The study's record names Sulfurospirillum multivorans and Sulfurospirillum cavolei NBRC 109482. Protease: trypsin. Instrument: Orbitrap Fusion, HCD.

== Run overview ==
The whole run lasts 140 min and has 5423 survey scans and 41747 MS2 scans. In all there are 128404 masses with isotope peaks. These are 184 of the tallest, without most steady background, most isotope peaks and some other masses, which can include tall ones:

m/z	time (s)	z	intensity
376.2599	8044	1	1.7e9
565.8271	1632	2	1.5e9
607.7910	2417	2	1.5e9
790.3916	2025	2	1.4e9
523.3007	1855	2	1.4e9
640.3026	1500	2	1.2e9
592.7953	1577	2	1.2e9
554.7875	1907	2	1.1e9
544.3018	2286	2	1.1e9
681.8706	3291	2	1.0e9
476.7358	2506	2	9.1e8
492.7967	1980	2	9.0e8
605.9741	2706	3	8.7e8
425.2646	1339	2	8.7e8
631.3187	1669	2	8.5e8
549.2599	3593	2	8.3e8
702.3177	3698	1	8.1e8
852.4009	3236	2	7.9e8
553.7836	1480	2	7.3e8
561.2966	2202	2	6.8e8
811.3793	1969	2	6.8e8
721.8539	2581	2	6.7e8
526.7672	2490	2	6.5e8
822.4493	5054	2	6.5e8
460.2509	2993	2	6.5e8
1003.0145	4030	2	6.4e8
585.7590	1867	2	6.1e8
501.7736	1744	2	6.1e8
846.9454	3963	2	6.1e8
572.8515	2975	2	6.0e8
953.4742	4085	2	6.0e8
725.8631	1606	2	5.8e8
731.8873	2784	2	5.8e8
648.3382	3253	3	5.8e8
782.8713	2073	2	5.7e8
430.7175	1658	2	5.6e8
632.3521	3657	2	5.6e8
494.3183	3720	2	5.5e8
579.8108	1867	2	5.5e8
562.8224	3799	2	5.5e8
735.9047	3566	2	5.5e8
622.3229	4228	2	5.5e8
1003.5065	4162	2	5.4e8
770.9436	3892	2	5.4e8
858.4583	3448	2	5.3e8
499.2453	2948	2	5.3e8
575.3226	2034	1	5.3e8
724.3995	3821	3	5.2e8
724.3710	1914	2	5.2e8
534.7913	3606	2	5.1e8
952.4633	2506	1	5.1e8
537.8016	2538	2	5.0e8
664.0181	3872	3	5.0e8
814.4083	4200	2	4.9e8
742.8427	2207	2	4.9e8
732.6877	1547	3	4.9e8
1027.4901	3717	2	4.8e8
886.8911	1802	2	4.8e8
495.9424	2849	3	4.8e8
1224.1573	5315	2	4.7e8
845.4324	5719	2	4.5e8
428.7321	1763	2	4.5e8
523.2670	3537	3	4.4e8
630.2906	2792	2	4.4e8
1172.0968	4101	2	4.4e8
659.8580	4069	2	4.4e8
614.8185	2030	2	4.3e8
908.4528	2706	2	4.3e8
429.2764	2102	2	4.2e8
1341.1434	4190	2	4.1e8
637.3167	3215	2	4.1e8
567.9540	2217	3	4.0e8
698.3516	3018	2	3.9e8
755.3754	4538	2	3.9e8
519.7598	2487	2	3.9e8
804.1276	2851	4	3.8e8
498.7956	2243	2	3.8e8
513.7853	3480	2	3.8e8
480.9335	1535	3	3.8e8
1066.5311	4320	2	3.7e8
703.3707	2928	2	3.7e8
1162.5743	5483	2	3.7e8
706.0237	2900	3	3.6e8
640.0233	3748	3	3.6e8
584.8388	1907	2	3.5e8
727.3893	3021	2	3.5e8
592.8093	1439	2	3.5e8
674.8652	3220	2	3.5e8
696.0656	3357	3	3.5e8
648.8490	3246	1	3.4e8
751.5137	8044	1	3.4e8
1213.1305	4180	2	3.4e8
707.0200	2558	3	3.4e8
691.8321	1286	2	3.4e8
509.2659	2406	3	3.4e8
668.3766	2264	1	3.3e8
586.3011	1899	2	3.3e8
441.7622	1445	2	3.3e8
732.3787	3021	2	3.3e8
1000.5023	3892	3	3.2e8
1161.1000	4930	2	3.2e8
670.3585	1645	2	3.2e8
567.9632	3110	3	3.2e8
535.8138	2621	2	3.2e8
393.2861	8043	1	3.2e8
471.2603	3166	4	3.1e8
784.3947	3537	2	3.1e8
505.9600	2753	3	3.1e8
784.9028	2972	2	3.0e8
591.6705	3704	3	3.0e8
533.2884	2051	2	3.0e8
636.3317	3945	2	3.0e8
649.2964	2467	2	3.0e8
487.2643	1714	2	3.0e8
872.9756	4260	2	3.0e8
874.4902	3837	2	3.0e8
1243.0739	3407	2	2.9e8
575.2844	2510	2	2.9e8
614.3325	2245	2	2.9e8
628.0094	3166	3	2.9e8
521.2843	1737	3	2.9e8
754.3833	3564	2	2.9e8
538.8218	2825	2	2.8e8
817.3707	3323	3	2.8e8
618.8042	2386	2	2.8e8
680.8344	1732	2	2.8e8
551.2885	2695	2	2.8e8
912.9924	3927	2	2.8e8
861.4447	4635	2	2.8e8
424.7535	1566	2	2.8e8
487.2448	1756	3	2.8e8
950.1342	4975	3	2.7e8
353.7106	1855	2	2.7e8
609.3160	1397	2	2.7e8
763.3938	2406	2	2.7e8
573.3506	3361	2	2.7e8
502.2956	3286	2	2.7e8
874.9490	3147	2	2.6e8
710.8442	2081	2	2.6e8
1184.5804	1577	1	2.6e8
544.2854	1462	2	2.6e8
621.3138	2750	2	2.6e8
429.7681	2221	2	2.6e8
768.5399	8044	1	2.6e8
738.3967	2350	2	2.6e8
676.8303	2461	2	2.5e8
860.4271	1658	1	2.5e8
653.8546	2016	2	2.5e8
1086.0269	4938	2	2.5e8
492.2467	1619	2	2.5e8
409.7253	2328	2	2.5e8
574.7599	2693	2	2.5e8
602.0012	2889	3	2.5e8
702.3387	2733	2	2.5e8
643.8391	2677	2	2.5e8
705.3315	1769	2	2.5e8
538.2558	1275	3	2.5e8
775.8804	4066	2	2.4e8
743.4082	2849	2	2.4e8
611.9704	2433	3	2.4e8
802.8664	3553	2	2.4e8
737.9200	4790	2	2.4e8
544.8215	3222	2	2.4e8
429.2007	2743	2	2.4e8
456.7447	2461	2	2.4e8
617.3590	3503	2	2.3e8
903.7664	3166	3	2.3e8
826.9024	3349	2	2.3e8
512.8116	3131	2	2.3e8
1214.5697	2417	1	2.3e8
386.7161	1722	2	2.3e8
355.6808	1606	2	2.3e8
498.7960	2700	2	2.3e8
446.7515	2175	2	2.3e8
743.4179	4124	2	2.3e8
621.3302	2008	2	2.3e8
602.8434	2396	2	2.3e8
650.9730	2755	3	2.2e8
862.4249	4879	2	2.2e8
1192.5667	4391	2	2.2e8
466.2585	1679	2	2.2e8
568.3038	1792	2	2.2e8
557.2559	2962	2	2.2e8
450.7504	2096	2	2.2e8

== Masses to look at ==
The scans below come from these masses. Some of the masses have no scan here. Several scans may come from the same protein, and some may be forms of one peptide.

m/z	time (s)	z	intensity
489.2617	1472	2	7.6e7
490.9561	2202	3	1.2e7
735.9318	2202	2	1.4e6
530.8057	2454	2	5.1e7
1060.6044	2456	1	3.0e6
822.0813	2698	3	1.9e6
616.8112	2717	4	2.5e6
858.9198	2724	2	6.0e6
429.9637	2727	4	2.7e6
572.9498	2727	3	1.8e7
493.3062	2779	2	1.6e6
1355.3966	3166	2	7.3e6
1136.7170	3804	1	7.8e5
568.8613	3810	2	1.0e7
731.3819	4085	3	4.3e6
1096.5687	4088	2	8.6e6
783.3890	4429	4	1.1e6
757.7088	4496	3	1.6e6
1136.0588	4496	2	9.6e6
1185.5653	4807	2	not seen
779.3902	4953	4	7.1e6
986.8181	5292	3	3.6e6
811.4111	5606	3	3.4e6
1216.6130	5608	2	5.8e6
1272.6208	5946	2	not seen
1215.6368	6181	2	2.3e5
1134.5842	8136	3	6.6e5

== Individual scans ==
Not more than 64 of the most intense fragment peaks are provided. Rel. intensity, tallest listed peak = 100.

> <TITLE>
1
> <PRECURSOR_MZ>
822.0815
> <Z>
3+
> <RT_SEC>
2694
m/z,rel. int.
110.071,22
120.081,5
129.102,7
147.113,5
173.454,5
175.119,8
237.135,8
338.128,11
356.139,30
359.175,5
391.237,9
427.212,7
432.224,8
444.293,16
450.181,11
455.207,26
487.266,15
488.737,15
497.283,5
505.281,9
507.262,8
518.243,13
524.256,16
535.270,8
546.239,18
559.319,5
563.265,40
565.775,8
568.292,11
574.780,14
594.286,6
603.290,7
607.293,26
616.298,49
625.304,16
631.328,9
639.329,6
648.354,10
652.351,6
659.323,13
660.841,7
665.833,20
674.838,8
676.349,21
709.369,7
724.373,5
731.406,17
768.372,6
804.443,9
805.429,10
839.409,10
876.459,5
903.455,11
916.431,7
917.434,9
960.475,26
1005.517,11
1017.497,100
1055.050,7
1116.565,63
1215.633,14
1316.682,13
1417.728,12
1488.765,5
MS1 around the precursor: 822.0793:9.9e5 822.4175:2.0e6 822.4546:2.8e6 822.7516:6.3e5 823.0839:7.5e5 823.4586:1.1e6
Candidates:
- MSHVIAEAHATTVVGGGDTADVVAR (confidence 99%)
Matched peaks: 110.071 is imm H; 175.119 is y_1; 237.135 is int HV; 338.128 is b_3-H2O; 356.139 is b_3; 427.212 is a_4; 444.293 is y_4; 455.207 is b_4; 488.737 is b_9++; 524.256 is b_10++; 559.319 is y_5; 565.775 is b_11-H2O++; 568.292 is b_5; 574.780 is b_11++; 616.298 is b_12-H2O++; 625.304 is b_12++; 639.329 is b_6; 665.833 is b_13-H2O++; 674.838 is b_13++; 709.369 is y_15++; 724.373 is b_14++; 731.406 is y_7; 768.372 is b_7; 839.409 is b_8; 903.455 is y_9; 960.475 is y_10; 1005.517 is y_21++; 1017.497 is y_11; 1055.050 is y_22++; 1116.565 is y_12; 1215.633 is y_13; 1316.682 is y_14; 1417.728 is y_15; 1488.765 is y_16

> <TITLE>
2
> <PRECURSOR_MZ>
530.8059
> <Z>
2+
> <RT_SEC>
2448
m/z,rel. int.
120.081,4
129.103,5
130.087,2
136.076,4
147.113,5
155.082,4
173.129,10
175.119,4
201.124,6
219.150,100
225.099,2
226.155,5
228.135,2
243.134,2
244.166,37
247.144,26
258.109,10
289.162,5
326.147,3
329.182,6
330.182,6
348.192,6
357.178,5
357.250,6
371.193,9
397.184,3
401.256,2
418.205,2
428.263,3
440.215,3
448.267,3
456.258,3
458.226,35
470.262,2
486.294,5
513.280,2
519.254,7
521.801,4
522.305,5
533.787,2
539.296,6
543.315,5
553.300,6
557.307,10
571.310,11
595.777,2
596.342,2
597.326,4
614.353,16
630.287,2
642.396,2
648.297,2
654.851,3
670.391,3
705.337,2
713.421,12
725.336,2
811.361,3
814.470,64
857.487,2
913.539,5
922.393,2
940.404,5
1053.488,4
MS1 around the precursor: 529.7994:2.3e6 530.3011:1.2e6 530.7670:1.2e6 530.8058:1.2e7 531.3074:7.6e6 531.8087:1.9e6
Candidates:
- FVTVQEIPK (confidence 99%)
Matched peaks: 120.081 is imm F; 129.103 is y_1-H2O; 130.087 is y_1-NH3; 147.113 is y_1; 173.129 is int VT-CO; 201.124 is int VT; 219.150 is a_2; 226.155 is y_2-H2O; 228.135 is int VQ; 243.134 is int EI; 244.166 is y_2; 247.144 is b_2; 258.109 is int QE; 329.182 is int TVQ; 330.182 is b_3-H2O; 348.192 is b_3; 357.178 is int VQE; 357.250 is y_3; 371.193 is int QEI; 448.267 is y_8-H2O++; 458.226 is int TVQE; 470.262 is int VQEI; 486.294 is y_4; 521.801 is prec-H2O++; 557.307 is b_5-H2O; 596.342 is y_5-H2O; 597.326 is y_5-NH3; 614.353 is y_5; 713.421 is y_6; 814.470 is y_7; 913.539 is y_8

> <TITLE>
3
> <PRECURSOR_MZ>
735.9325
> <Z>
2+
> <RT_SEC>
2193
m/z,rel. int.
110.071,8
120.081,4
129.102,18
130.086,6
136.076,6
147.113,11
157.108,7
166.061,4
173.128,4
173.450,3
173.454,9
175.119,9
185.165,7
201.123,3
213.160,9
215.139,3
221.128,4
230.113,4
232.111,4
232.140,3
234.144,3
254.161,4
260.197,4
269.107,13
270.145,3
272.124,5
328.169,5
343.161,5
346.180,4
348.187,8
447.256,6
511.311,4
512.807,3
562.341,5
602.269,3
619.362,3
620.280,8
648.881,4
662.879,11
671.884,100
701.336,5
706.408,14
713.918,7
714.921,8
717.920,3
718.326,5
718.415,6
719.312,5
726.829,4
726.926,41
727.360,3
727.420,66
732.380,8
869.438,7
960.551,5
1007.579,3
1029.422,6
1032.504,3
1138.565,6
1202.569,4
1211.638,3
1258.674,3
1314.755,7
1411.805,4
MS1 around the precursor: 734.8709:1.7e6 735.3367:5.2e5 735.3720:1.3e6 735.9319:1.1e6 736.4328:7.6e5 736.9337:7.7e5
Candidates:
- RPTRPFVAVVGGSK (confidence 99%)
Matched peaks: 120.081 is imm F; 129.102 is y_1-H2O; 130.086 is y_1-NH3; 147.113 is y_1; 234.144 is y_2; 254.161 is b_2; 348.187 is y_4; 447.256 is y_5; 511.311 is b_4; 512.807 is b_9++; 562.341 is b_10++; 619.362 is b_12++; 648.881 is y_13-H2O++; 662.879 is b_13++; 726.926 is prec-H2O++; 727.420 is prec-NH3++; 960.551 is y_10; 1007.579 is b_9-NH3; 1314.755 is y_13

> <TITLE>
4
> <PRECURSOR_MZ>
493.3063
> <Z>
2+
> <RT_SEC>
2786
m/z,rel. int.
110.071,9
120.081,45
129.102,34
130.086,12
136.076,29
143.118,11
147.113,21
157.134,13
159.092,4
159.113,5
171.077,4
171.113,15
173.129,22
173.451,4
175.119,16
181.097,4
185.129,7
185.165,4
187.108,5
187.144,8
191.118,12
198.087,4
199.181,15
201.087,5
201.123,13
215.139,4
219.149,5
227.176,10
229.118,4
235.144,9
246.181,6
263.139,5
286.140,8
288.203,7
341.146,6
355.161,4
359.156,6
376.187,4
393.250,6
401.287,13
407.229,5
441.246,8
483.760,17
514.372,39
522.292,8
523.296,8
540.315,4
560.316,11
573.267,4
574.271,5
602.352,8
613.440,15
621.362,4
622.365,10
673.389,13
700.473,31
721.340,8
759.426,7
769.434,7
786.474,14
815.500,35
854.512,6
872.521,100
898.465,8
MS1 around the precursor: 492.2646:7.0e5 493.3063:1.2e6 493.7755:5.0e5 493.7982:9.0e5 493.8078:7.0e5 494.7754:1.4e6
Candidates:
- IGDSVIIIR (confidence 99%)
Matched peaks: 143.118 is a_2; 171.113 is b_2; 175.119 is y_1; 286.140 is b_3; 288.203 is y_2; 355.161 is b_4-H2O; 359.156 is int GDSV; 401.287 is y_3; 514.372 is y_4; 613.440 is y_5; 700.473 is y_6; 815.500 is y_7; 854.512 is y_8-H2O; 872.521 is y_8

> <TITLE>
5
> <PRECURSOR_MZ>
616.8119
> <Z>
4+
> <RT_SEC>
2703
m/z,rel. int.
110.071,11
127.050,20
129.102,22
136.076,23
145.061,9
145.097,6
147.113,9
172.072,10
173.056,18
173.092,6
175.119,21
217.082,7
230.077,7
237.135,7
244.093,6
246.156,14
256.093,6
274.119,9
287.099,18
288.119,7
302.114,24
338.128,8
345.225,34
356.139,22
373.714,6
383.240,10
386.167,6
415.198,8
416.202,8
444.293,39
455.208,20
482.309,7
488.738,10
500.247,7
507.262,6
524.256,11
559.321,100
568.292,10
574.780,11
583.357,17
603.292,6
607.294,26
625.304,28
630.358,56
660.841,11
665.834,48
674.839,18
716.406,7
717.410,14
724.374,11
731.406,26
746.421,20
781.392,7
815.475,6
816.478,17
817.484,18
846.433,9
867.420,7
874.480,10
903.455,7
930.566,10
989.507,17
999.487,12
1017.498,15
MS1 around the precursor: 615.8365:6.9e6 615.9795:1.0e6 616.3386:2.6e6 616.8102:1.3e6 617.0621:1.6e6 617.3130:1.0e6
The same neutral mass as scan 1, at another charge and at about the same time. The peaks in common include scan 1's b_13++, b_14++, y_1, y_4, y_5, y_7, y_9 and y_11.
Candidates:
- MSHVIAEAHATTVVGGGDTADVVAR (confidence 99%)
Matched peaks: 110.071 is imm H; 145.061 is int GD-CO; 145.097 is int AT-CO; 172.072 is int GGG; 173.056 is int GD; 173.092 is int AT; 175.119 is y_1; 217.082 is int DT; 230.077 is int GGD; 237.135 is int HV; 246.156 is y_2; 287.099 is int GGGD; 288.119 is int DTA; 338.128 is b_3-H2O; 345.225 is y_3; 356.139 is b_3; 444.293 is y_4; 455.208 is b_4; 488.738 is b_9++; 500.247 is y_11-H2O++; 524.256 is b_10++; 559.321 is y_5; 568.292 is b_5; 574.780 is b_11++; 625.304 is b_12++; 630.358 is y_6; 665.834 is b_13-H2O++; 674.839 is b_13++; 724.374 is b_14++; 731.406 is y_7; 781.392 is b_16++; 846.433 is y_8; 867.420 is b_18++; 903.455 is y_9; 999.487 is y_11-H2O; 1017.498 is y_11

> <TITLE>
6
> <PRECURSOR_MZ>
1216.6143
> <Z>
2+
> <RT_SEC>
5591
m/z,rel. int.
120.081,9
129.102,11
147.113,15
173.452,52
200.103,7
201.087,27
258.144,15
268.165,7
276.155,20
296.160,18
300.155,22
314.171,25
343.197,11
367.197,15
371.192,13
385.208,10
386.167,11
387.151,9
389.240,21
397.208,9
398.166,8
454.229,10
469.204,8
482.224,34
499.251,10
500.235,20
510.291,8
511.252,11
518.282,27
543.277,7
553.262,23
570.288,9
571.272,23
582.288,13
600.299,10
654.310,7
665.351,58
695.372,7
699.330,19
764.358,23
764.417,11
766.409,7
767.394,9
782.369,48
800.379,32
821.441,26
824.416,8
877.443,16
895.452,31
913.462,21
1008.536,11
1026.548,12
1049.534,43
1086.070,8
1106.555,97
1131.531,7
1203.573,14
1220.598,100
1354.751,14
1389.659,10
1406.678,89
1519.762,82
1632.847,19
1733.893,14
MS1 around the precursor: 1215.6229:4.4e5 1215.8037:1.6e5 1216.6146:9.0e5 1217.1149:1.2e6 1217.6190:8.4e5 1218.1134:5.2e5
Candidates:
- EALADAQTILWNGPMGVFELEK (confidence 99%)
Matched peaks: 120.081 is imm F; 129.102 is y_1-H2O; 147.113 is y_1; 200.103 is int AQ; 201.087 is b_2; 258.144 is y_2-H2O; 276.155 is y_2; 296.160 is b_3-H2O; 300.155 is int LAD; 314.171 is b_3; 343.197 is int QTI; 367.197 is b_4-H2O; 371.192 is int ALAD; 385.208 is b_4; 386.167 is int ADAQ; 389.240 is y_3; 482.224 is b_5-H2O; 500.235 is b_5; 518.282 is y_4; 543.277 is a_6; 553.262 is b_6-H2O; 571.272 is b_6; 665.351 is y_5; 699.330 is b_7; 764.417 is y_6; 782.369 is b_8-H2O; 800.379 is b_8; 821.441 is y_7; 895.452 is b_9-H2O; 913.462 is b_9; 1008.536 is b_10-H2O; 1026.548 is b_10; 1049.534 is y_9; 1106.555 is y_10; 1203.573 is y_11-NH3; 1220.598 is y_11; 1389.659 is y_12-NH3; 1406.678 is y_12; 1519.762 is y_13; 1632.847 is y_14; 1733.893 is y_15

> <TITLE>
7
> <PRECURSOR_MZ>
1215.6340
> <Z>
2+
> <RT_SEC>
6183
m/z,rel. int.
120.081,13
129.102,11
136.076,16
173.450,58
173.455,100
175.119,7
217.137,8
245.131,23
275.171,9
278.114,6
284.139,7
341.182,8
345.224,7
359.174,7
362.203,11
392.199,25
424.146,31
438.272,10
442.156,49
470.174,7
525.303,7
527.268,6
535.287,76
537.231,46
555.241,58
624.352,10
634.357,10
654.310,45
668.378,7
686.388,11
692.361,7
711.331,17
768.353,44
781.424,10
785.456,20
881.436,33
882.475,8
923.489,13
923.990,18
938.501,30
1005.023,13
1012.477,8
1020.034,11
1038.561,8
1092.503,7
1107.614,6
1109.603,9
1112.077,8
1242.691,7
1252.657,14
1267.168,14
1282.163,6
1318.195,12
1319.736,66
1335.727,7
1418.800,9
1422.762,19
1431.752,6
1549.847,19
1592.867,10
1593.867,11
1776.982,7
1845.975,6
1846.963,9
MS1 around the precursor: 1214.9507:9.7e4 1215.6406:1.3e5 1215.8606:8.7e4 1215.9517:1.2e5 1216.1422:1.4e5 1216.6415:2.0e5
Candidates:
- LMFYPWGIGINSLTQSFLSQK (confidence 90%)
Matched peaks: 120.081 is imm F; 129.102 is y_1-H2O; 136.076 is imm Y; 217.137 is a_2; 245.131 is b_2; 275.171 is y_2; 362.203 is y_3; 392.199 is b_3; 692.361 is y_6-NH3; 938.501 is y_8; 1020.034 is y_18++; 1252.657 is y_11; 1422.762 is y_13; 1592.867 is y_15; 1593.867 is y_15 isotope

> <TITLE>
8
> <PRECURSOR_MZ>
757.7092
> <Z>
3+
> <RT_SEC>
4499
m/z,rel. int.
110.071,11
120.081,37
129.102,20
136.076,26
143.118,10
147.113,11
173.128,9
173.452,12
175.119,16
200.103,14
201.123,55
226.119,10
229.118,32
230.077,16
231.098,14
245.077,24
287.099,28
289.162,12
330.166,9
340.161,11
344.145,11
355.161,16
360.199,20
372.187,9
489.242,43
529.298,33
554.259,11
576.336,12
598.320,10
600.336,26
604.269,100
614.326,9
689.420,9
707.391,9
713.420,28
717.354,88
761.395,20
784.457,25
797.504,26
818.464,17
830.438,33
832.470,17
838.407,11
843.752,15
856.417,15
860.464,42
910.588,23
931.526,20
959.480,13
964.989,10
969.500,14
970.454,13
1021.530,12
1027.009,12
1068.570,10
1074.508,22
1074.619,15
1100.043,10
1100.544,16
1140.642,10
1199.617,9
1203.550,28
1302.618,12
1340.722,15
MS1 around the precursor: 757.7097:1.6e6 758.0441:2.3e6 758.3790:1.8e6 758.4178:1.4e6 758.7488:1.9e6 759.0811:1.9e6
Candidates:
- AQGLDIGNSLVEDELLDEANR (confidence 99%)
Matched peaks: 175.119 is y_1; 200.103 is b_2; 289.162 is y_2; 344.145 is int VED; 360.199 is y_3; 372.187 is int IGNS; 489.242 is y_4; 598.320 is b_6; 604.269 is y_5; 717.354 is y_6; 830.438 is y_7; 838.407 is b_9-H2O; 856.417 is b_9; 959.480 is y_8; 969.500 is b_10; 1068.570 is b_11; 1074.508 is y_9; 1100.544 is y_20++; 1203.550 is y_10; 1302.618 is y_11

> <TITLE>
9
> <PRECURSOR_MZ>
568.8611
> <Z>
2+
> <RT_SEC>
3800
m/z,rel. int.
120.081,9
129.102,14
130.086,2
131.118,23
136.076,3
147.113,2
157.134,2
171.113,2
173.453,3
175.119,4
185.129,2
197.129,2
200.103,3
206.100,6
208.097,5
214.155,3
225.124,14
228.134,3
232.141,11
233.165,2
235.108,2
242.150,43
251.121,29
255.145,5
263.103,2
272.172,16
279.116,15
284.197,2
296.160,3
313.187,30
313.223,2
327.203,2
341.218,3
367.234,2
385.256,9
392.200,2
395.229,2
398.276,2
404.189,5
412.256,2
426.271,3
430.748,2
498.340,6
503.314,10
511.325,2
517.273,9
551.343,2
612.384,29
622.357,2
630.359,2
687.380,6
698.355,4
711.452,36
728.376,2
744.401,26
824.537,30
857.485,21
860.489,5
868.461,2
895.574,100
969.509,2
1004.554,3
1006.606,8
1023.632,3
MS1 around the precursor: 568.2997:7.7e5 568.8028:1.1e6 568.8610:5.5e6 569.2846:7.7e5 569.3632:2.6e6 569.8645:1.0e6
Candidates:
- LQALVNLLPR (confidence 99%)
Matched peaks: 157.134 is int AL-CO; 175.119 is y_1; 185.129 is int AL; 200.103 is int QA; 214.155 is a_2; 225.124 is b_2-NH3; 228.134 is int NL; 242.150 is b_2; 255.145 is y_2-NH3; 272.172 is y_2; 284.197 is int ALV; 296.160 is b_3-NH3; 313.187 is b_3; 327.203 is int LVN; 341.218 is int NLL; 385.256 is y_3; 398.276 is a_4; 412.256 is int QALV; 426.271 is b_4; 498.340 is y_4; 612.384 is y_5; 622.357 is b_6-NH3; 711.452 is y_6; 824.537 is y_7; 895.574 is y_8; 1006.606 is y_9-NH3; 1023.632 is y_9
Looks chimeric with: MFLGGIIGDGR, 2+, precursor 568.30. Ions: 232.141 is y_2; 279.116 is b_2; 392.200 is b_3; 404.189 is y_4; 517.273 is y_5; 630.359 is y_6; 687.380 is y_7; 744.401 is y_8; 857.485 is y_9; 1004.554 is y_10

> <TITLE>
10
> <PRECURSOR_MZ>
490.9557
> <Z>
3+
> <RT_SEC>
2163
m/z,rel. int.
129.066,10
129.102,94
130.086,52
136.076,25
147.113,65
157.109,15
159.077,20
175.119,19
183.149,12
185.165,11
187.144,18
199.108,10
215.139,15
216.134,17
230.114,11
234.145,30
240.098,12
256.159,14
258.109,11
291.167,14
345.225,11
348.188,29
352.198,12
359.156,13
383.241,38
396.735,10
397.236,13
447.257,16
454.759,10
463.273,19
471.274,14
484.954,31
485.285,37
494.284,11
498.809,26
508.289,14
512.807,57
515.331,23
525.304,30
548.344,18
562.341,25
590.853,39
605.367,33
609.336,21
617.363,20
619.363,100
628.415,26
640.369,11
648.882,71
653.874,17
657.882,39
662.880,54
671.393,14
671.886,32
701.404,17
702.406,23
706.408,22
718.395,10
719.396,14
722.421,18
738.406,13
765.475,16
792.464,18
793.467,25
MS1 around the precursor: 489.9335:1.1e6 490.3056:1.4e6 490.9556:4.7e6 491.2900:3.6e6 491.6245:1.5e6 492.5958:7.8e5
Same neutral mass as scan 3, at another charge and at about the same time. The peaks in common include scan 3's b_9++, b_10++, b_12++, b_13++, y_1, y_2, y_4 and y_5.
Candidates:
- RPTRPFVAVVGGSK (confidence 99%)
Matched peaks: 129.102 is y_1-H2O; 130.086 is y_1-NH3; 147.113 is y_1; 199.108 is int PT; 216.134 is y_2-H2O; 234.145 is y_2; 256.159 is b_4++; 291.167 is y_3; 348.188 is y_4; 447.257 is y_5; 454.759 is b_8-NH3++; 463.273 is b_8++; 484.954 is prec-H2O+++; 485.285 is prec-NH3+++; 494.284 is b_4-NH3; 512.807 is b_9++; 562.341 is b_10++; 590.853 is b_11++; 617.363 is y_7; 619.363 is b_12++; 648.882 is y_13-H2O++; 653.874 is b_13-H2O++; 657.882 is y_13++; 662.880 is b_13++; 738.406 is b_6-NH3

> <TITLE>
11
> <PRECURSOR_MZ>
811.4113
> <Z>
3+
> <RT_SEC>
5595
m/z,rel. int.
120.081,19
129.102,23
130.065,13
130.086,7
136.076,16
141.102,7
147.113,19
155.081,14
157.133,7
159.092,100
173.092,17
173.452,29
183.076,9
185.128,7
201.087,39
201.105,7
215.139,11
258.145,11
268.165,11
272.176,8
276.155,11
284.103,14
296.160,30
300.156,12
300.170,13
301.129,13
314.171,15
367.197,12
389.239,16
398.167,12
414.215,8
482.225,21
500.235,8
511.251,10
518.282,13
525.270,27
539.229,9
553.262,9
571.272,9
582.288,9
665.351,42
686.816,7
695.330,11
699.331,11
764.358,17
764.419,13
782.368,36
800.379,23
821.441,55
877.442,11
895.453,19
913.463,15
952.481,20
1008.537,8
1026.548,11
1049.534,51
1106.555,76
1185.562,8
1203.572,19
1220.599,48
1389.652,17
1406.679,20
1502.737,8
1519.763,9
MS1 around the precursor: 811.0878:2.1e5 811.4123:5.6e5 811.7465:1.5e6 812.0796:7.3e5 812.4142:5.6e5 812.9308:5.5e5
The same neutral mass as scan 6, at another charge and at about the same time. The peaks in common include that scan's y_5, y_6, y_7, y_9, y_10, y_11, y_12 and y_13.
Candidates:
- EALADAQTILWNGPMGVFELEK (confidence 99%)
Matched peaks: 120.081 is imm F; 129.102 is y_1-H2O; 130.086 is y_1-NH3; 147.113 is y_1; 155.081 is int GP; 157.133 is int AL-CO; 159.092 is imm W; 173.092 is a_2; 183.076 is b_2-H2O; 185.128 is int AL; 201.087 is b_2; 215.139 is int TI; 258.145 is y_2-H2O; 272.176 is int LW-CO; 276.155 is y_2; 296.160 is b_3-H2O; 300.156 is int LAD; 300.170 is int LW; 301.129 is int WN; 314.171 is b_3; 367.197 is b_4-H2O; 389.239 is y_3; 414.215 is int LWN; 482.225 is b_5-H2O; 500.235 is b_5; 518.282 is y_4; 525.270 is y_9++; 553.262 is b_6-H2O; 571.272 is b_6; 665.351 is y_5; 695.330 is y_12-NH3++; 699.331 is b_7; 764.419 is y_6; 782.368 is b_8-H2O; 800.379 is b_8; 821.441 is y_7; 895.453 is b_9-H2O; 913.463 is b_9; 952.481 is y_8; 1008.537 is b_10-H2O; 1026.548 is b_10; 1049.534 is y_9; 1106.555 is y_10; 1203.572 is y_11-NH3; 1220.599 is y_11; 1389.652 is y_12-NH3; 1406.679 is y_12; 1502.737 is y_13-NH3; 1519.763 is y_13

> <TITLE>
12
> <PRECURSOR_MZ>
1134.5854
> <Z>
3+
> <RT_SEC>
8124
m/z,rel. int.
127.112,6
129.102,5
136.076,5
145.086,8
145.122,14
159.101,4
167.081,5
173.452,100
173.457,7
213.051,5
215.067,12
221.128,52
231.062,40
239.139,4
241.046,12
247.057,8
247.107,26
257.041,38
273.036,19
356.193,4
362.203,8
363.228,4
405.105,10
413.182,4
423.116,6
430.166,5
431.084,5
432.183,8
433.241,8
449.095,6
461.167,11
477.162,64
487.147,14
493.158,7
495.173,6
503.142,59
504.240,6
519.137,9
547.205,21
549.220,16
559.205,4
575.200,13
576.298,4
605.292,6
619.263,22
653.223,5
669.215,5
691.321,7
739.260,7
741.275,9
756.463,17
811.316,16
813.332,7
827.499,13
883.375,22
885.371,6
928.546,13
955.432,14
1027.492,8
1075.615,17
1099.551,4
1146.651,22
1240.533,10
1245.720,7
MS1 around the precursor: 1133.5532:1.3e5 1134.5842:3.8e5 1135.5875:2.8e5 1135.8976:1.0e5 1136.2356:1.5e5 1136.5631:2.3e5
Candidates: no reliable match

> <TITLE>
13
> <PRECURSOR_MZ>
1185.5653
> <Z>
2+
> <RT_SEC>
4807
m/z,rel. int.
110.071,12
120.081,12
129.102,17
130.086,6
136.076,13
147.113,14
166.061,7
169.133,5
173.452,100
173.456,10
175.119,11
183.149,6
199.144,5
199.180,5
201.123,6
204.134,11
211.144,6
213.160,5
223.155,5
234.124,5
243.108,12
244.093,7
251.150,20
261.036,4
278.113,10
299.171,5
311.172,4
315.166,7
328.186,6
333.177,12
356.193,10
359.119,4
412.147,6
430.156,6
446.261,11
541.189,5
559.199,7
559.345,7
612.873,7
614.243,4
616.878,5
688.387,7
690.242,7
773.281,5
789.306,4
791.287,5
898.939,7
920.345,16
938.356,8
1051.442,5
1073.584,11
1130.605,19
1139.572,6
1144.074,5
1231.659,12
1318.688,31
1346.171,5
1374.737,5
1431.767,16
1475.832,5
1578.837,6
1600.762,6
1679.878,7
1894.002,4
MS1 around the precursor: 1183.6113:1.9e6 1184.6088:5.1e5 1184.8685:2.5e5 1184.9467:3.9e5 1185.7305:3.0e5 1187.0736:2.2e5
Candidates:
- AGDADEMTFISTGGGASLELIEGK via the M+1 peak (confidence 99%)
Matched peaks: 120.081 is imm F; 129.102 is y_1-H2O; 130.086 is y_1-NH3; 147.113 is y_1; 201.123 is int IS; 204.134 is y_2; 243.108 is int GGGA; 244.093 is b_3; 315.166 is y_3-H2O; 333.177 is y_3; 359.119 is int GDAD; 412.147 is b_5-H2O; 430.156 is b_5; 446.261 is y_4; 541.189 is b_6-H2O; 559.199 is b_6; 559.345 is y_5; 688.387 is y_6; 690.242 is b_7; 773.281 is b_8-H2O; 791.287 is b_8; 920.345 is b_9-H2O; 938.356 is b_9; 1051.442 is b_10; 1073.584 is y_11; 1130.605 is y_12; 1231.659 is y_13; 1318.688 is y_14; 1431.767 is y_15; 1578.837 is y_16; 1679.878 is y_17

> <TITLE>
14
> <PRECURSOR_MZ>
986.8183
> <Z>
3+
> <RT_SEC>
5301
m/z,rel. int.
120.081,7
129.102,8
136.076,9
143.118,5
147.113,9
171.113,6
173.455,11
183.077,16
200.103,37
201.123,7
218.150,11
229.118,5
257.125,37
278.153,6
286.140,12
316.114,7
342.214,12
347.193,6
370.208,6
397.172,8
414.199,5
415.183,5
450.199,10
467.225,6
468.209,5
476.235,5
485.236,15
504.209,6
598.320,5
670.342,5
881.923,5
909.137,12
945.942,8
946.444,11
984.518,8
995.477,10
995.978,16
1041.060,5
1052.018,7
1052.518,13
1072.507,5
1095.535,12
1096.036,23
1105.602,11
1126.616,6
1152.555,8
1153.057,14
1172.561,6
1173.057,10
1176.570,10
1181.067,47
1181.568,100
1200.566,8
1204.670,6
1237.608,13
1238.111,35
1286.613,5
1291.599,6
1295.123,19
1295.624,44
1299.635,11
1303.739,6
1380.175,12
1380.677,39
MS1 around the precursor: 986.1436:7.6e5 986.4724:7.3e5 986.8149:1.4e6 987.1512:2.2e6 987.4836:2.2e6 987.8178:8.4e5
Compared with scan 8, this peptide measures about 687.33 Da heavier. Recurring here: scan 8's b_2 and b_6. Shifted by that mass: scan 8's y_4 to 1176.570 (y_10 here), y_5 to 1291.599 (y_11 here).
Candidates:
- AQGLDIGNSLVEDELLDEANRVMEEAK (confidence 99%)
Matched peaks: 129.102 is y_1-H2O; 143.118 is int GL-CO; 147.113 is y_1; 171.113 is int GL; 183.077 is b_2-NH3; 200.103 is b_2; 201.123 is y_2-NH3; 218.150 is y_2; 229.118 is int LD; 257.125 is b_3; 286.140 is int GLD; 316.114 is int DEA; 342.214 is a_4; 347.193 is y_3; 370.208 is b_4; 414.199 is int QGLD; 467.225 is b_5-H2O; 468.209 is b_5-NH3; 476.235 is y_4; 485.236 is b_5; 598.320 is b_6; 945.942 is y_16++; 946.444 is y_16++ isotope; 995.477 is y_17++; 995.978 is y_17++ isotope; 1052.018 is y_18++; 1052.518 is y_18++ isotope; 1095.535 is y_19++; 1096.036 is y_19++ isotope; 1152.555 is y_20++; 1153.057 is y_20++ isotope; 1172.561 is y_21-NH3++; 1173.057 is y_21-NH3++ isotope; 1176.570 is y_10; 1181.067 is y_21++; 1181.568 is y_21++ isotope; 1237.608 is y_22++; 1238.111 is y_22++ isotope; 1286.613 is y_23-NH3++; 1291.599 is y_11; 1295.123 is y_23++; 1295.624 is y_23++ isotope; 1380.175 is y_25++

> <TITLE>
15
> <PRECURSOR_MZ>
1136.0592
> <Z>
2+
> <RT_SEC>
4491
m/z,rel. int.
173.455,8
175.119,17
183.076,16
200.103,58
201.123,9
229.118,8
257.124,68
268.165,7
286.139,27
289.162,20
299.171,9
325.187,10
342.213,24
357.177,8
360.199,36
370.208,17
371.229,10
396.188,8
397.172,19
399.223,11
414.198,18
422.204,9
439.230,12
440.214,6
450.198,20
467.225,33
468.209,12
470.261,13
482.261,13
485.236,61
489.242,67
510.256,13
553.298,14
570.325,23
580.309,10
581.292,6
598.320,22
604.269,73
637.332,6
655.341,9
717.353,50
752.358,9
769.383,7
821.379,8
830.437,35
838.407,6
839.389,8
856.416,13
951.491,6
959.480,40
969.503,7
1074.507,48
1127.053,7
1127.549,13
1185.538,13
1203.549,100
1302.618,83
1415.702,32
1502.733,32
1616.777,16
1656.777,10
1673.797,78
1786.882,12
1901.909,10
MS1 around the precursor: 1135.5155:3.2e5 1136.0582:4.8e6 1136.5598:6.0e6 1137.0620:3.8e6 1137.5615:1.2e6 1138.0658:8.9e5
Same neutral mass as scan 8, at another charge and at about the same time. Recurring here: that scan's y_4, y_5, y_6, y_7, y_8, y_9, y_10 and y_11.
Candidates:
- AQGLDIGNSLVEDELLDEANR (confidence 99%)
Matched peaks: 175.119 is y_1; 183.076 is b_2-NH3; 200.103 is b_2; 201.123 is int SL; 229.118 is int LD; 257.124 is b_3; 286.139 is int GLD; 289.162 is y_2; 299.171 is int QGL; 342.213 is a_4; 360.199 is y_3; 370.208 is b_4; 399.223 is int GLDI; 414.198 is int QGLD; 467.225 is b_5-H2O; 468.209 is b_5-NH3; 485.236 is b_5; 489.242 is y_4; 570.325 is a_6; 580.309 is b_6-H2O; 581.292 is b_6-NH3; 598.320 is b_6; 604.269 is y_5; 637.332 is b_7-H2O; 655.341 is b_7; 717.353 is y_6; 752.358 is b_8-NH3; 769.383 is b_8; 830.437 is y_7; 838.407 is b_9-H2O; 839.389 is b_9-NH3; 856.416 is b_9; 951.491 is b_10-H2O; 959.480 is y_8; 969.503 is b_10; 1074.507 is y_9; 1127.053 is prec-H2O++; 1127.549 is prec-NH3++; 1185.538 is y_10-H2O; 1203.549 is y_10; 1302.618 is y_11; 1415.702 is y_12; 1502.733 is y_13; 1616.777 is y_14; 1656.777 is y_15-NH3; 1673.797 is y_15; 1786.882 is y_16; 1901.909 is y_17

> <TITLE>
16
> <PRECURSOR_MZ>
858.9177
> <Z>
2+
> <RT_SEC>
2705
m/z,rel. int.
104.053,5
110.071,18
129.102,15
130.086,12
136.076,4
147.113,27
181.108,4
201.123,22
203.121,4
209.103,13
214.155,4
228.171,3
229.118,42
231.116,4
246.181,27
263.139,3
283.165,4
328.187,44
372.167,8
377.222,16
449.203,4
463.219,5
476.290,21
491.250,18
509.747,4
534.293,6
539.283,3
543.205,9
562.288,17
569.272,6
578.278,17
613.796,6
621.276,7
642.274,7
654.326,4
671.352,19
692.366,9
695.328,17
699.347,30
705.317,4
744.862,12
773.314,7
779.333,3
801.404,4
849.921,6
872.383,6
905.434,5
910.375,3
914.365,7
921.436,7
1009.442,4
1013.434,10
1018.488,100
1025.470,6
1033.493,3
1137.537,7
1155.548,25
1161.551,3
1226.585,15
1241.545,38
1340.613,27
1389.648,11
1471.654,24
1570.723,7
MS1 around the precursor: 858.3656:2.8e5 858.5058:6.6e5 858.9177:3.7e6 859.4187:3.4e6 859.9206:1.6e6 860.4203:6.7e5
Candidates:
- AHASVEAITHYFNEK (confidence 60%)
- something else (confidence 40%)
Matched peaks: 110.071 is imm H; 129.102 is y_1-H2O; 130.086 is y_1-NH3; 136.076 is imm Y; 147.113 is y_1; 181.108 is a_2; 209.103 is b_2; 849.921 is prec-H2O++; 1033.493 is y_8-H2O; 1570.723 is b_14

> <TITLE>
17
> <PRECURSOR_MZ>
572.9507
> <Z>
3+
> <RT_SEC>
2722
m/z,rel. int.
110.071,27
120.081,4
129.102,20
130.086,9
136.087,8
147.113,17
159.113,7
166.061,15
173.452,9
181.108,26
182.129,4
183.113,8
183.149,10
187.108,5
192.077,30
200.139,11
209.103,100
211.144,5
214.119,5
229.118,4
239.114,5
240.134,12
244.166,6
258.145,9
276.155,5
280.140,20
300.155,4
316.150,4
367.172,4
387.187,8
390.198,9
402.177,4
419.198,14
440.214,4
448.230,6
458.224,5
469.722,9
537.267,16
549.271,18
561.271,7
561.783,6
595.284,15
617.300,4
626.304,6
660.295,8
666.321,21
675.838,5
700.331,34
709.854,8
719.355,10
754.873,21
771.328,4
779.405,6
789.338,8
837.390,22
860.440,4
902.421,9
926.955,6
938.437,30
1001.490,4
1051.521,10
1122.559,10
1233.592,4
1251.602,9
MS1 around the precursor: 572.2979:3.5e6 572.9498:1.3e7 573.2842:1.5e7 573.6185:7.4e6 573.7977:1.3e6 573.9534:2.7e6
Candidates:
- AHASVEAITHYFNEK (confidence 99%)
Matched peaks: 110.071 is imm H; 120.081 is imm F; 129.102 is y_1-H2O; 130.086 is y_1-NH3; 147.113 is y_1; 159.113 is int SV-CO; 181.108 is a_2; 187.108 is int SV; 209.103 is b_2; 229.118 is int VE; 239.114 is int TH; 258.145 is y_2-H2O; 276.155 is y_2; 280.140 is b_3; 300.155 is int VEA; 316.150 is int SVE; 367.172 is b_4; 387.187 is int ASVE; 390.198 is y_3; 402.177 is int THY; 419.198 is y_6++; 448.230 is b_5-H2O; 469.722 is y_7++; 537.267 is y_4; 549.271 is y_14+++; 561.783 is y_9++; 595.284 is b_6; 617.300 is y_10-H2O++; 626.304 is y_10++; 666.321 is b_7; 675.838 is y_11++; 700.331 is y_5; 719.355 is y_12++; 754.873 is y_13++; 779.405 is b_8; 837.390 is y_6; 938.437 is y_7; 1051.521 is y_8; 1122.559 is y_9; 1233.592 is y_10-H2O; 1251.602 is y_10

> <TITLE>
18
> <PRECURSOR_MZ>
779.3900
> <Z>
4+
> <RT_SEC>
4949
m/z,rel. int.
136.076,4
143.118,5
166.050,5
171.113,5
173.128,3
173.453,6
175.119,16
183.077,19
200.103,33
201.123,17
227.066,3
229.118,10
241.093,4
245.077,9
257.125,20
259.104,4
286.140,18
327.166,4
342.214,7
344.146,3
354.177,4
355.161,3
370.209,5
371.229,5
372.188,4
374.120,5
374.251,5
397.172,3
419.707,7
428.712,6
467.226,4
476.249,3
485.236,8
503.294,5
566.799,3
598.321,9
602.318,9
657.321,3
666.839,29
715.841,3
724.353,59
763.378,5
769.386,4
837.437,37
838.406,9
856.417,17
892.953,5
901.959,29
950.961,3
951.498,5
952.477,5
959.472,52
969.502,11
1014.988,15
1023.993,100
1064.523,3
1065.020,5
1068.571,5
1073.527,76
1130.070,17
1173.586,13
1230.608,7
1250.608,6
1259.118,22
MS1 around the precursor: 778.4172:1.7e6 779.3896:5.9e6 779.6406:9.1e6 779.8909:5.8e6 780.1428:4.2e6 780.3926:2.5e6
Relative to scan 14, the neutral mass is about 156.10 Da heavier. The peaks in common include scan 14's b_2, b_3, b_4, b_5 and b_6. Shifted by that mass, divided by the ion's charge: that scan's y_2 to 374.251 (y_3 here), y_3 to 503.294 (y_4 here), y_16++ to 1023.993 (y_17++ here), y_17++ to 1073.527 (y_18++ here), y_18++ to 1130.070 (y_19++ here).
Candidates:
- AQGLDIGNSLVEDELLDEANRVMEEAKR (confidence 99%)
Matched peaks: 143.118 is int GL-CO; 171.113 is int GL; 173.128 is int SL-CO; 175.119 is y_1; 183.077 is b_2-NH3; 200.103 is b_2; 201.123 is int SL; 227.066 is int ED-H2O; 229.118 is int LD; 241.093 is int GNS-H2O; 245.077 is int ED; 257.125 is b_3; 259.104 is int GNS; 286.140 is int GLD; 342.214 is a_4; 344.146 is int VED; 370.209 is b_4; 372.188 is int IGNS; 374.120 is int EDE; 374.251 is y_3; 467.226 is b_5-H2O; 485.236 is b_5; 503.294 is y_4; 566.799 is y_9++; 598.321 is b_6; 602.318 is y_10++; 666.839 is y_11++; 715.841 is y_12-NH3++; 724.353 is y_12++; 763.378 is y_6; 769.386 is b_8; 837.437 is y_14++; 838.406 is b_9-H2O; 856.417 is b_9; 892.953 is y_15-H2O++; 901.959 is y_15++; 950.961 is y_16-NH3++; 951.498 is b_10-H2O; 952.477 is b_10-NH3; 959.472 is y_16++; 969.502 is b_10; 1014.988 is y_17-H2O++; 1023.993 is y_17++; 1064.523 is y_18-H2O++; 1065.020 is y_18-NH3++; 1068.571 is b_11; 1073.527 is y_18++; 1130.070 is y_19++; 1173.586 is y_20++; 1230.608 is y_21++; 1250.608 is y_22-NH3++; 1259.118 is y_22++

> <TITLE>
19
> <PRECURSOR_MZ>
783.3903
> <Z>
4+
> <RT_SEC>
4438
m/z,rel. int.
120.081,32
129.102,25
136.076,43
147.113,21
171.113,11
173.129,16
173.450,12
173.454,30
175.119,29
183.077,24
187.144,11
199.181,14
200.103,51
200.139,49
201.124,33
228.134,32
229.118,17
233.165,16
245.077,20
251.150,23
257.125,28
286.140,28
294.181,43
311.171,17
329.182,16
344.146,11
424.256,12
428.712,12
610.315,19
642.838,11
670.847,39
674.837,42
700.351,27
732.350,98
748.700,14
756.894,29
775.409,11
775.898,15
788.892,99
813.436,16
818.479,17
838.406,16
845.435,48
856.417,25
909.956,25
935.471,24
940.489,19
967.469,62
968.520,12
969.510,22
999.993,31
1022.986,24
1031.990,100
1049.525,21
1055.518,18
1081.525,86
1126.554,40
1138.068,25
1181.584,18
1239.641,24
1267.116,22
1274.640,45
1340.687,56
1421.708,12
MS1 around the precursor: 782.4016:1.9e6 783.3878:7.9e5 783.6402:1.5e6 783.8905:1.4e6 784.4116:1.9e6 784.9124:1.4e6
Against scan 18, this peptide measures about 16.00 Da heavier. Recurring here: scan 18's b_2, b_3, b_9, b_10 and y_1. Moved by the same mass, divided by the ion's charge: scan 18's y_10++ to 610.315, y_11++ to 674.837, y_12++ to 732.350, y_14++ to 845.435, y_15++ to 909.956.
Candidates:
- AQGLDIGNSLVEDELLDEANRVM[Oxidation]EEAKR (confidence 99%)
Matched peaks: 171.113 is int GL; 173.129 is int SL-CO; 175.119 is y_1; 183.077 is b_2-NH3; 200.103 is b_2; 200.139 is int AK; 201.124 is int SL; 229.118 is int LD; 245.077 is int ED; 257.125 is b_3; 286.140 is int GLD; 311.171 is int EAK-H2O; 329.182 is int EAK; 344.146 is int VED; 610.315 is y_10++; 642.838 is y_11-CH4SO++; 674.837 is y_11++; 700.351 is y_12-CH4SO++; 732.350 is y_12++; 756.894 is y_13-CH4SO++; 788.892 is y_13++; 813.436 is y_14-CH4SO++; 838.406 is b_9-H2O; 845.435 is y_14++; 856.417 is b_9; 909.956 is y_15++; 935.471 is y_16-CH4SO++; 967.469 is y_16++; 969.510 is b_10; 999.993 is y_17-CH4SO++; 1022.986 is y_17-H2O++; 1031.990 is y_17++; 1049.525 is y_18-CH4SO++; 1081.525 is y_18++; 1138.068 is y_19++; 1181.584 is y_20++; 1267.116 is y_22++

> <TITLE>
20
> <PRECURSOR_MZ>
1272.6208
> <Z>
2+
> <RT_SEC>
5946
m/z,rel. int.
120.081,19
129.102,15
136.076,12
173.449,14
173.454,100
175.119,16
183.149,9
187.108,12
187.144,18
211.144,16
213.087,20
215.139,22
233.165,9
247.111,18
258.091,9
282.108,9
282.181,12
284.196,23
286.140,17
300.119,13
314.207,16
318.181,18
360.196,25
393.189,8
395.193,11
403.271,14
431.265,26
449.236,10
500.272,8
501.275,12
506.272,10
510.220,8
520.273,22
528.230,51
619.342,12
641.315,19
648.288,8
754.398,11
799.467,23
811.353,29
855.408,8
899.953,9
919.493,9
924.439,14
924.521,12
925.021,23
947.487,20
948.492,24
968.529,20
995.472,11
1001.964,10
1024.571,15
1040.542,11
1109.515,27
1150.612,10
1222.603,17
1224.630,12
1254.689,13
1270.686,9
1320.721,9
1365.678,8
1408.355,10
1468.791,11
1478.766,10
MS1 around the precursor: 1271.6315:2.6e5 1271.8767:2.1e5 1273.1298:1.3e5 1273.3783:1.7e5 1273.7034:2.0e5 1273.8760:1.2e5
Candidates: none found

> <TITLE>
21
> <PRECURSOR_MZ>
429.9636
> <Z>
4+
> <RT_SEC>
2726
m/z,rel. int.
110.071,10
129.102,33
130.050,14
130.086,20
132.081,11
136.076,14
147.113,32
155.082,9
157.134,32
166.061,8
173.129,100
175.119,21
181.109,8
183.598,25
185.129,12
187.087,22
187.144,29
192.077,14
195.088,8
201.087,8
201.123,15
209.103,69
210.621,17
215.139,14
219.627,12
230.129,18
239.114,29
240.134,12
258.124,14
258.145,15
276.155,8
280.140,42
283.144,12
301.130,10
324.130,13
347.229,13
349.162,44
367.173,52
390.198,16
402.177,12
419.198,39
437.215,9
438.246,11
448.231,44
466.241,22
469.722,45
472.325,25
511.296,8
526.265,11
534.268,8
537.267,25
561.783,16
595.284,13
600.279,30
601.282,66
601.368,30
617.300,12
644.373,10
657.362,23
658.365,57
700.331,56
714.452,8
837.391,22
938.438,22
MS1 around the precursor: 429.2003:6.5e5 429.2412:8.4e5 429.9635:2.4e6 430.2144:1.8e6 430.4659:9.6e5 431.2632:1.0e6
The same neutral mass as scan 17, at another charge and at about the same time. The peaks in common include scan 17's y_3, y_4, y_5, y_6, y_6++, y_7, y_7++ and y_9++.
Candidates:
- AHASVEAITHYFNEK (confidence 99%)
Matched peaks: 110.071 is imm H; 129.102 is y_1-H2O; 130.086 is y_1-NH3; 136.076 is imm Y; 147.113 is y_1; 157.134 is int AI-CO; 181.109 is a_2; 185.129 is int AI; 187.087 is y_3-NH3++; 187.144 is int IT-CO; 201.087 is int EA; 209.103 is b_2; 215.139 is int IT; 239.114 is int TH; 258.145 is y_2-H2O; 276.155 is y_2; 280.140 is b_3; 301.130 is int HY; 349.162 is b_4-H2O; 367.173 is b_4; 390.198 is y_3; 402.177 is int THY; 419.198 is y_6++; 438.246 is a_5; 448.231 is b_5-H2O; 466.241 is b_5; 469.722 is y_7++; 526.265 is y_8++; 537.267 is y_4; 561.783 is y_9++; 595.284 is b_6; 617.300 is y_10-H2O++; 700.331 is y_5; 837.391 is y_6; 938.438 is y_7

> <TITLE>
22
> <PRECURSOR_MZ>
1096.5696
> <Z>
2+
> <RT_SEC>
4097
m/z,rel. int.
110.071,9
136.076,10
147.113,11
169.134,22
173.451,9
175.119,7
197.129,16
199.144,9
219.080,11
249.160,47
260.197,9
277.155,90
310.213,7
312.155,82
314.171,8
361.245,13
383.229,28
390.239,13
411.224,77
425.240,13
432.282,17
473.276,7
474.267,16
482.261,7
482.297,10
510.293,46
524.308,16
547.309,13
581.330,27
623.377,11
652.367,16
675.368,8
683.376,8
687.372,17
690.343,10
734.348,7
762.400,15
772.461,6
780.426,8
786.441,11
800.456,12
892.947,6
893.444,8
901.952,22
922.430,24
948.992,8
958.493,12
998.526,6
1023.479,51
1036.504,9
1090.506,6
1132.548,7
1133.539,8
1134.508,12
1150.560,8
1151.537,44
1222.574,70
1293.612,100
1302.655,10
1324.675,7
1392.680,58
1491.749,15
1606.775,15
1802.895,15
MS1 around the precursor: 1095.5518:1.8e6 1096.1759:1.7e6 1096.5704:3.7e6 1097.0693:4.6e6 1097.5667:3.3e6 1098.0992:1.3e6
Candidates:
- LYLPVDVVAAQTC[Carbamidomethyl]SQDATIK (confidence 99%)
Matched peaks: 136.076 is imm Y; 147.113 is y_1; 169.134 is int PV-CO; 197.129 is int PV; 199.144 is int VV; 249.160 is a_2; 260.197 is y_2; 277.155 is b_2; 310.213 is int LPV; 312.155 is int PVD; 314.171 is int VDV; 361.245 is y_3; 390.239 is b_3; 411.224 is int PVDV; 425.240 is int LPVD; 432.282 is y_4; 473.276 is int YLPV; 510.293 is int PVDVV; 547.309 is y_5; 581.330 is int PVDVVA; 675.368 is y_6; 683.376 is b_6-H2O; 762.400 is y_7; 772.461 is a_7; 800.456 is b_7; 892.947 is y_17-H2O++; 893.444 is y_17-NH3++; 901.952 is y_17++; 922.430 is y_8; 958.493 is y_18++; 1023.479 is y_9; 1134.508 is y_10-NH3; 1151.537 is y_10; 1222.574 is y_11; 1293.612 is y_12; 1392.680 is y_13; 1491.749 is y_14; 1606.775 is y_15; 1802.895 is y_17
Looks chimeric with: SMLTEEC[Carbamidomethyl]HLNPYLEEHGIEVVDTDLGER, 3+, precursor 1095.84. Ions: 175.119 is y_1; 219.080 is b_2; 474.267 is y_4; 690.343 is y_6; 1132.548 is y_10; 1302.655 is y_12

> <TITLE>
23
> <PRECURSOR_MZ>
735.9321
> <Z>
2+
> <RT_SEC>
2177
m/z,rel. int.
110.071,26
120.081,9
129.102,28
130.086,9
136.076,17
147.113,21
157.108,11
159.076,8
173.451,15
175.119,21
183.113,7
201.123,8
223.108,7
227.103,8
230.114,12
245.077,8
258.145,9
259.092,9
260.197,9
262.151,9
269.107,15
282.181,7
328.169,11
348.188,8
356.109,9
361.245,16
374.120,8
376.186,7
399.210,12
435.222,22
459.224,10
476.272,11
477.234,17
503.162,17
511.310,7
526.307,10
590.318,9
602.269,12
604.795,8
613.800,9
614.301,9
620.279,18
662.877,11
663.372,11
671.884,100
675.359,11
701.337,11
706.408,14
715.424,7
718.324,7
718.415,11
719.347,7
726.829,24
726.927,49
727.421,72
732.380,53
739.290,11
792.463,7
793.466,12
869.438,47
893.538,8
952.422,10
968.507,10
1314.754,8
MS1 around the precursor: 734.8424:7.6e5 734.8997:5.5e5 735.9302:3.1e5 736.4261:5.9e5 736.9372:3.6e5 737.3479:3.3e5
Same precursor as scan 3 and at about the same time. Shared peaks include that scan's b_4, b_13++, y_1, y_4 and y_13.
Candidates:
- RPTRPFVAVVGGSK (confidence 90%)
Matched peaks: 120.081 is imm F; 129.102 is y_1-H2O; 130.086 is y_1-NH3; 147.113 is y_1; 348.188 is y_4; 511.310 is b_4; 662.877 is b_13++; 726.927 is prec-H2O++; 727.421 is prec-NH3++; 1314.754 is y_13

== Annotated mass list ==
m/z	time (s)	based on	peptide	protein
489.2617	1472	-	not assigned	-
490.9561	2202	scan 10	RPTRPFVAVVGGSK	pgk
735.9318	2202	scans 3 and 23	RPTRPFVAVVGGSK	pgk
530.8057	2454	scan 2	FVTVQEIPK	pgk
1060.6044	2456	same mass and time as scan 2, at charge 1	FVTVQEIPK	pgk
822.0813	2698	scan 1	MSHVIAEAHATTVVGGGDTADVVAR	pgk
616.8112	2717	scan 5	MSHVIAEAHATTVVGGGDTADVVAR	pgk
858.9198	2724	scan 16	AHASVEAITHYFNEK (uncertain)	pgk, if the peptide is right
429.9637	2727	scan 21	AHASVEAITHYFNEK	pgk
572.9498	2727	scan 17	AHASVEAITHYFNEK	pgk
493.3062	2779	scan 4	IGDSVIIIR	ligA1
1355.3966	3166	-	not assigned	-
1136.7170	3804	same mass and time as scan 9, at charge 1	LQALVNLLPR	pgk
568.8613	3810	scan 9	LQALVNLLPR	pgk
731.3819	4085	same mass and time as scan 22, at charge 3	LYLPVDVVAAQTC[Carbamidomethyl]SQDATIK	pgk
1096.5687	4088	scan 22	LYLPVDVVAAQTC[Carbamidomethyl]SQDATIK	pgk
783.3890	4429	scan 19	AQGLDIGNSLVEDELLDEANRVM[Oxidation]EEAKR	pgk
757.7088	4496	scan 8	AQGLDIGNSLVEDELLDEANR	pgk
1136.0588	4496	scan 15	AQGLDIGNSLVEDELLDEANR	pgk
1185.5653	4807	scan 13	AGDADEMTFISTGGGASLELIEGK via the M+1 peak	pgk
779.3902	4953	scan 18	AQGLDIGNSLVEDELLDEANRVMEEAKR	pgk
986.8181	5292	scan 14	AQGLDIGNSLVEDELLDEANRVMEEAK	pgk
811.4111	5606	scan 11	EALADAQTILWNGPMGVFELEK	pgk
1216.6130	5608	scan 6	EALADAQTILWNGPMGVFELEK	pgk
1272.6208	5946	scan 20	not assigned	-
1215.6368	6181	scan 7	LMFYPWGIGINSLTQSFLSQK	ligA1
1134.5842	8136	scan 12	not assigned	-

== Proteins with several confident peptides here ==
- Scans 1, 2, 3, 5, 6, 8, 9, 10, 11, 13, 14, 15, 17, 18, 19, 21, 22 and 23: 11 peptides of Phosphoglycerate kinase (pgk, A0AA86DXC1). These scans cover residues 152-166, 187-200, 205-214, 231-258, 263-291, 308-329 and 337-385 of its 399 residues. Scan 16 may belong here too.
- Scans 4 and 7: 2 peptides of DNA ligase (ligA1, A0AA86DYF5). These scans cover residues 212-232 and 361-369 of its 648 residues.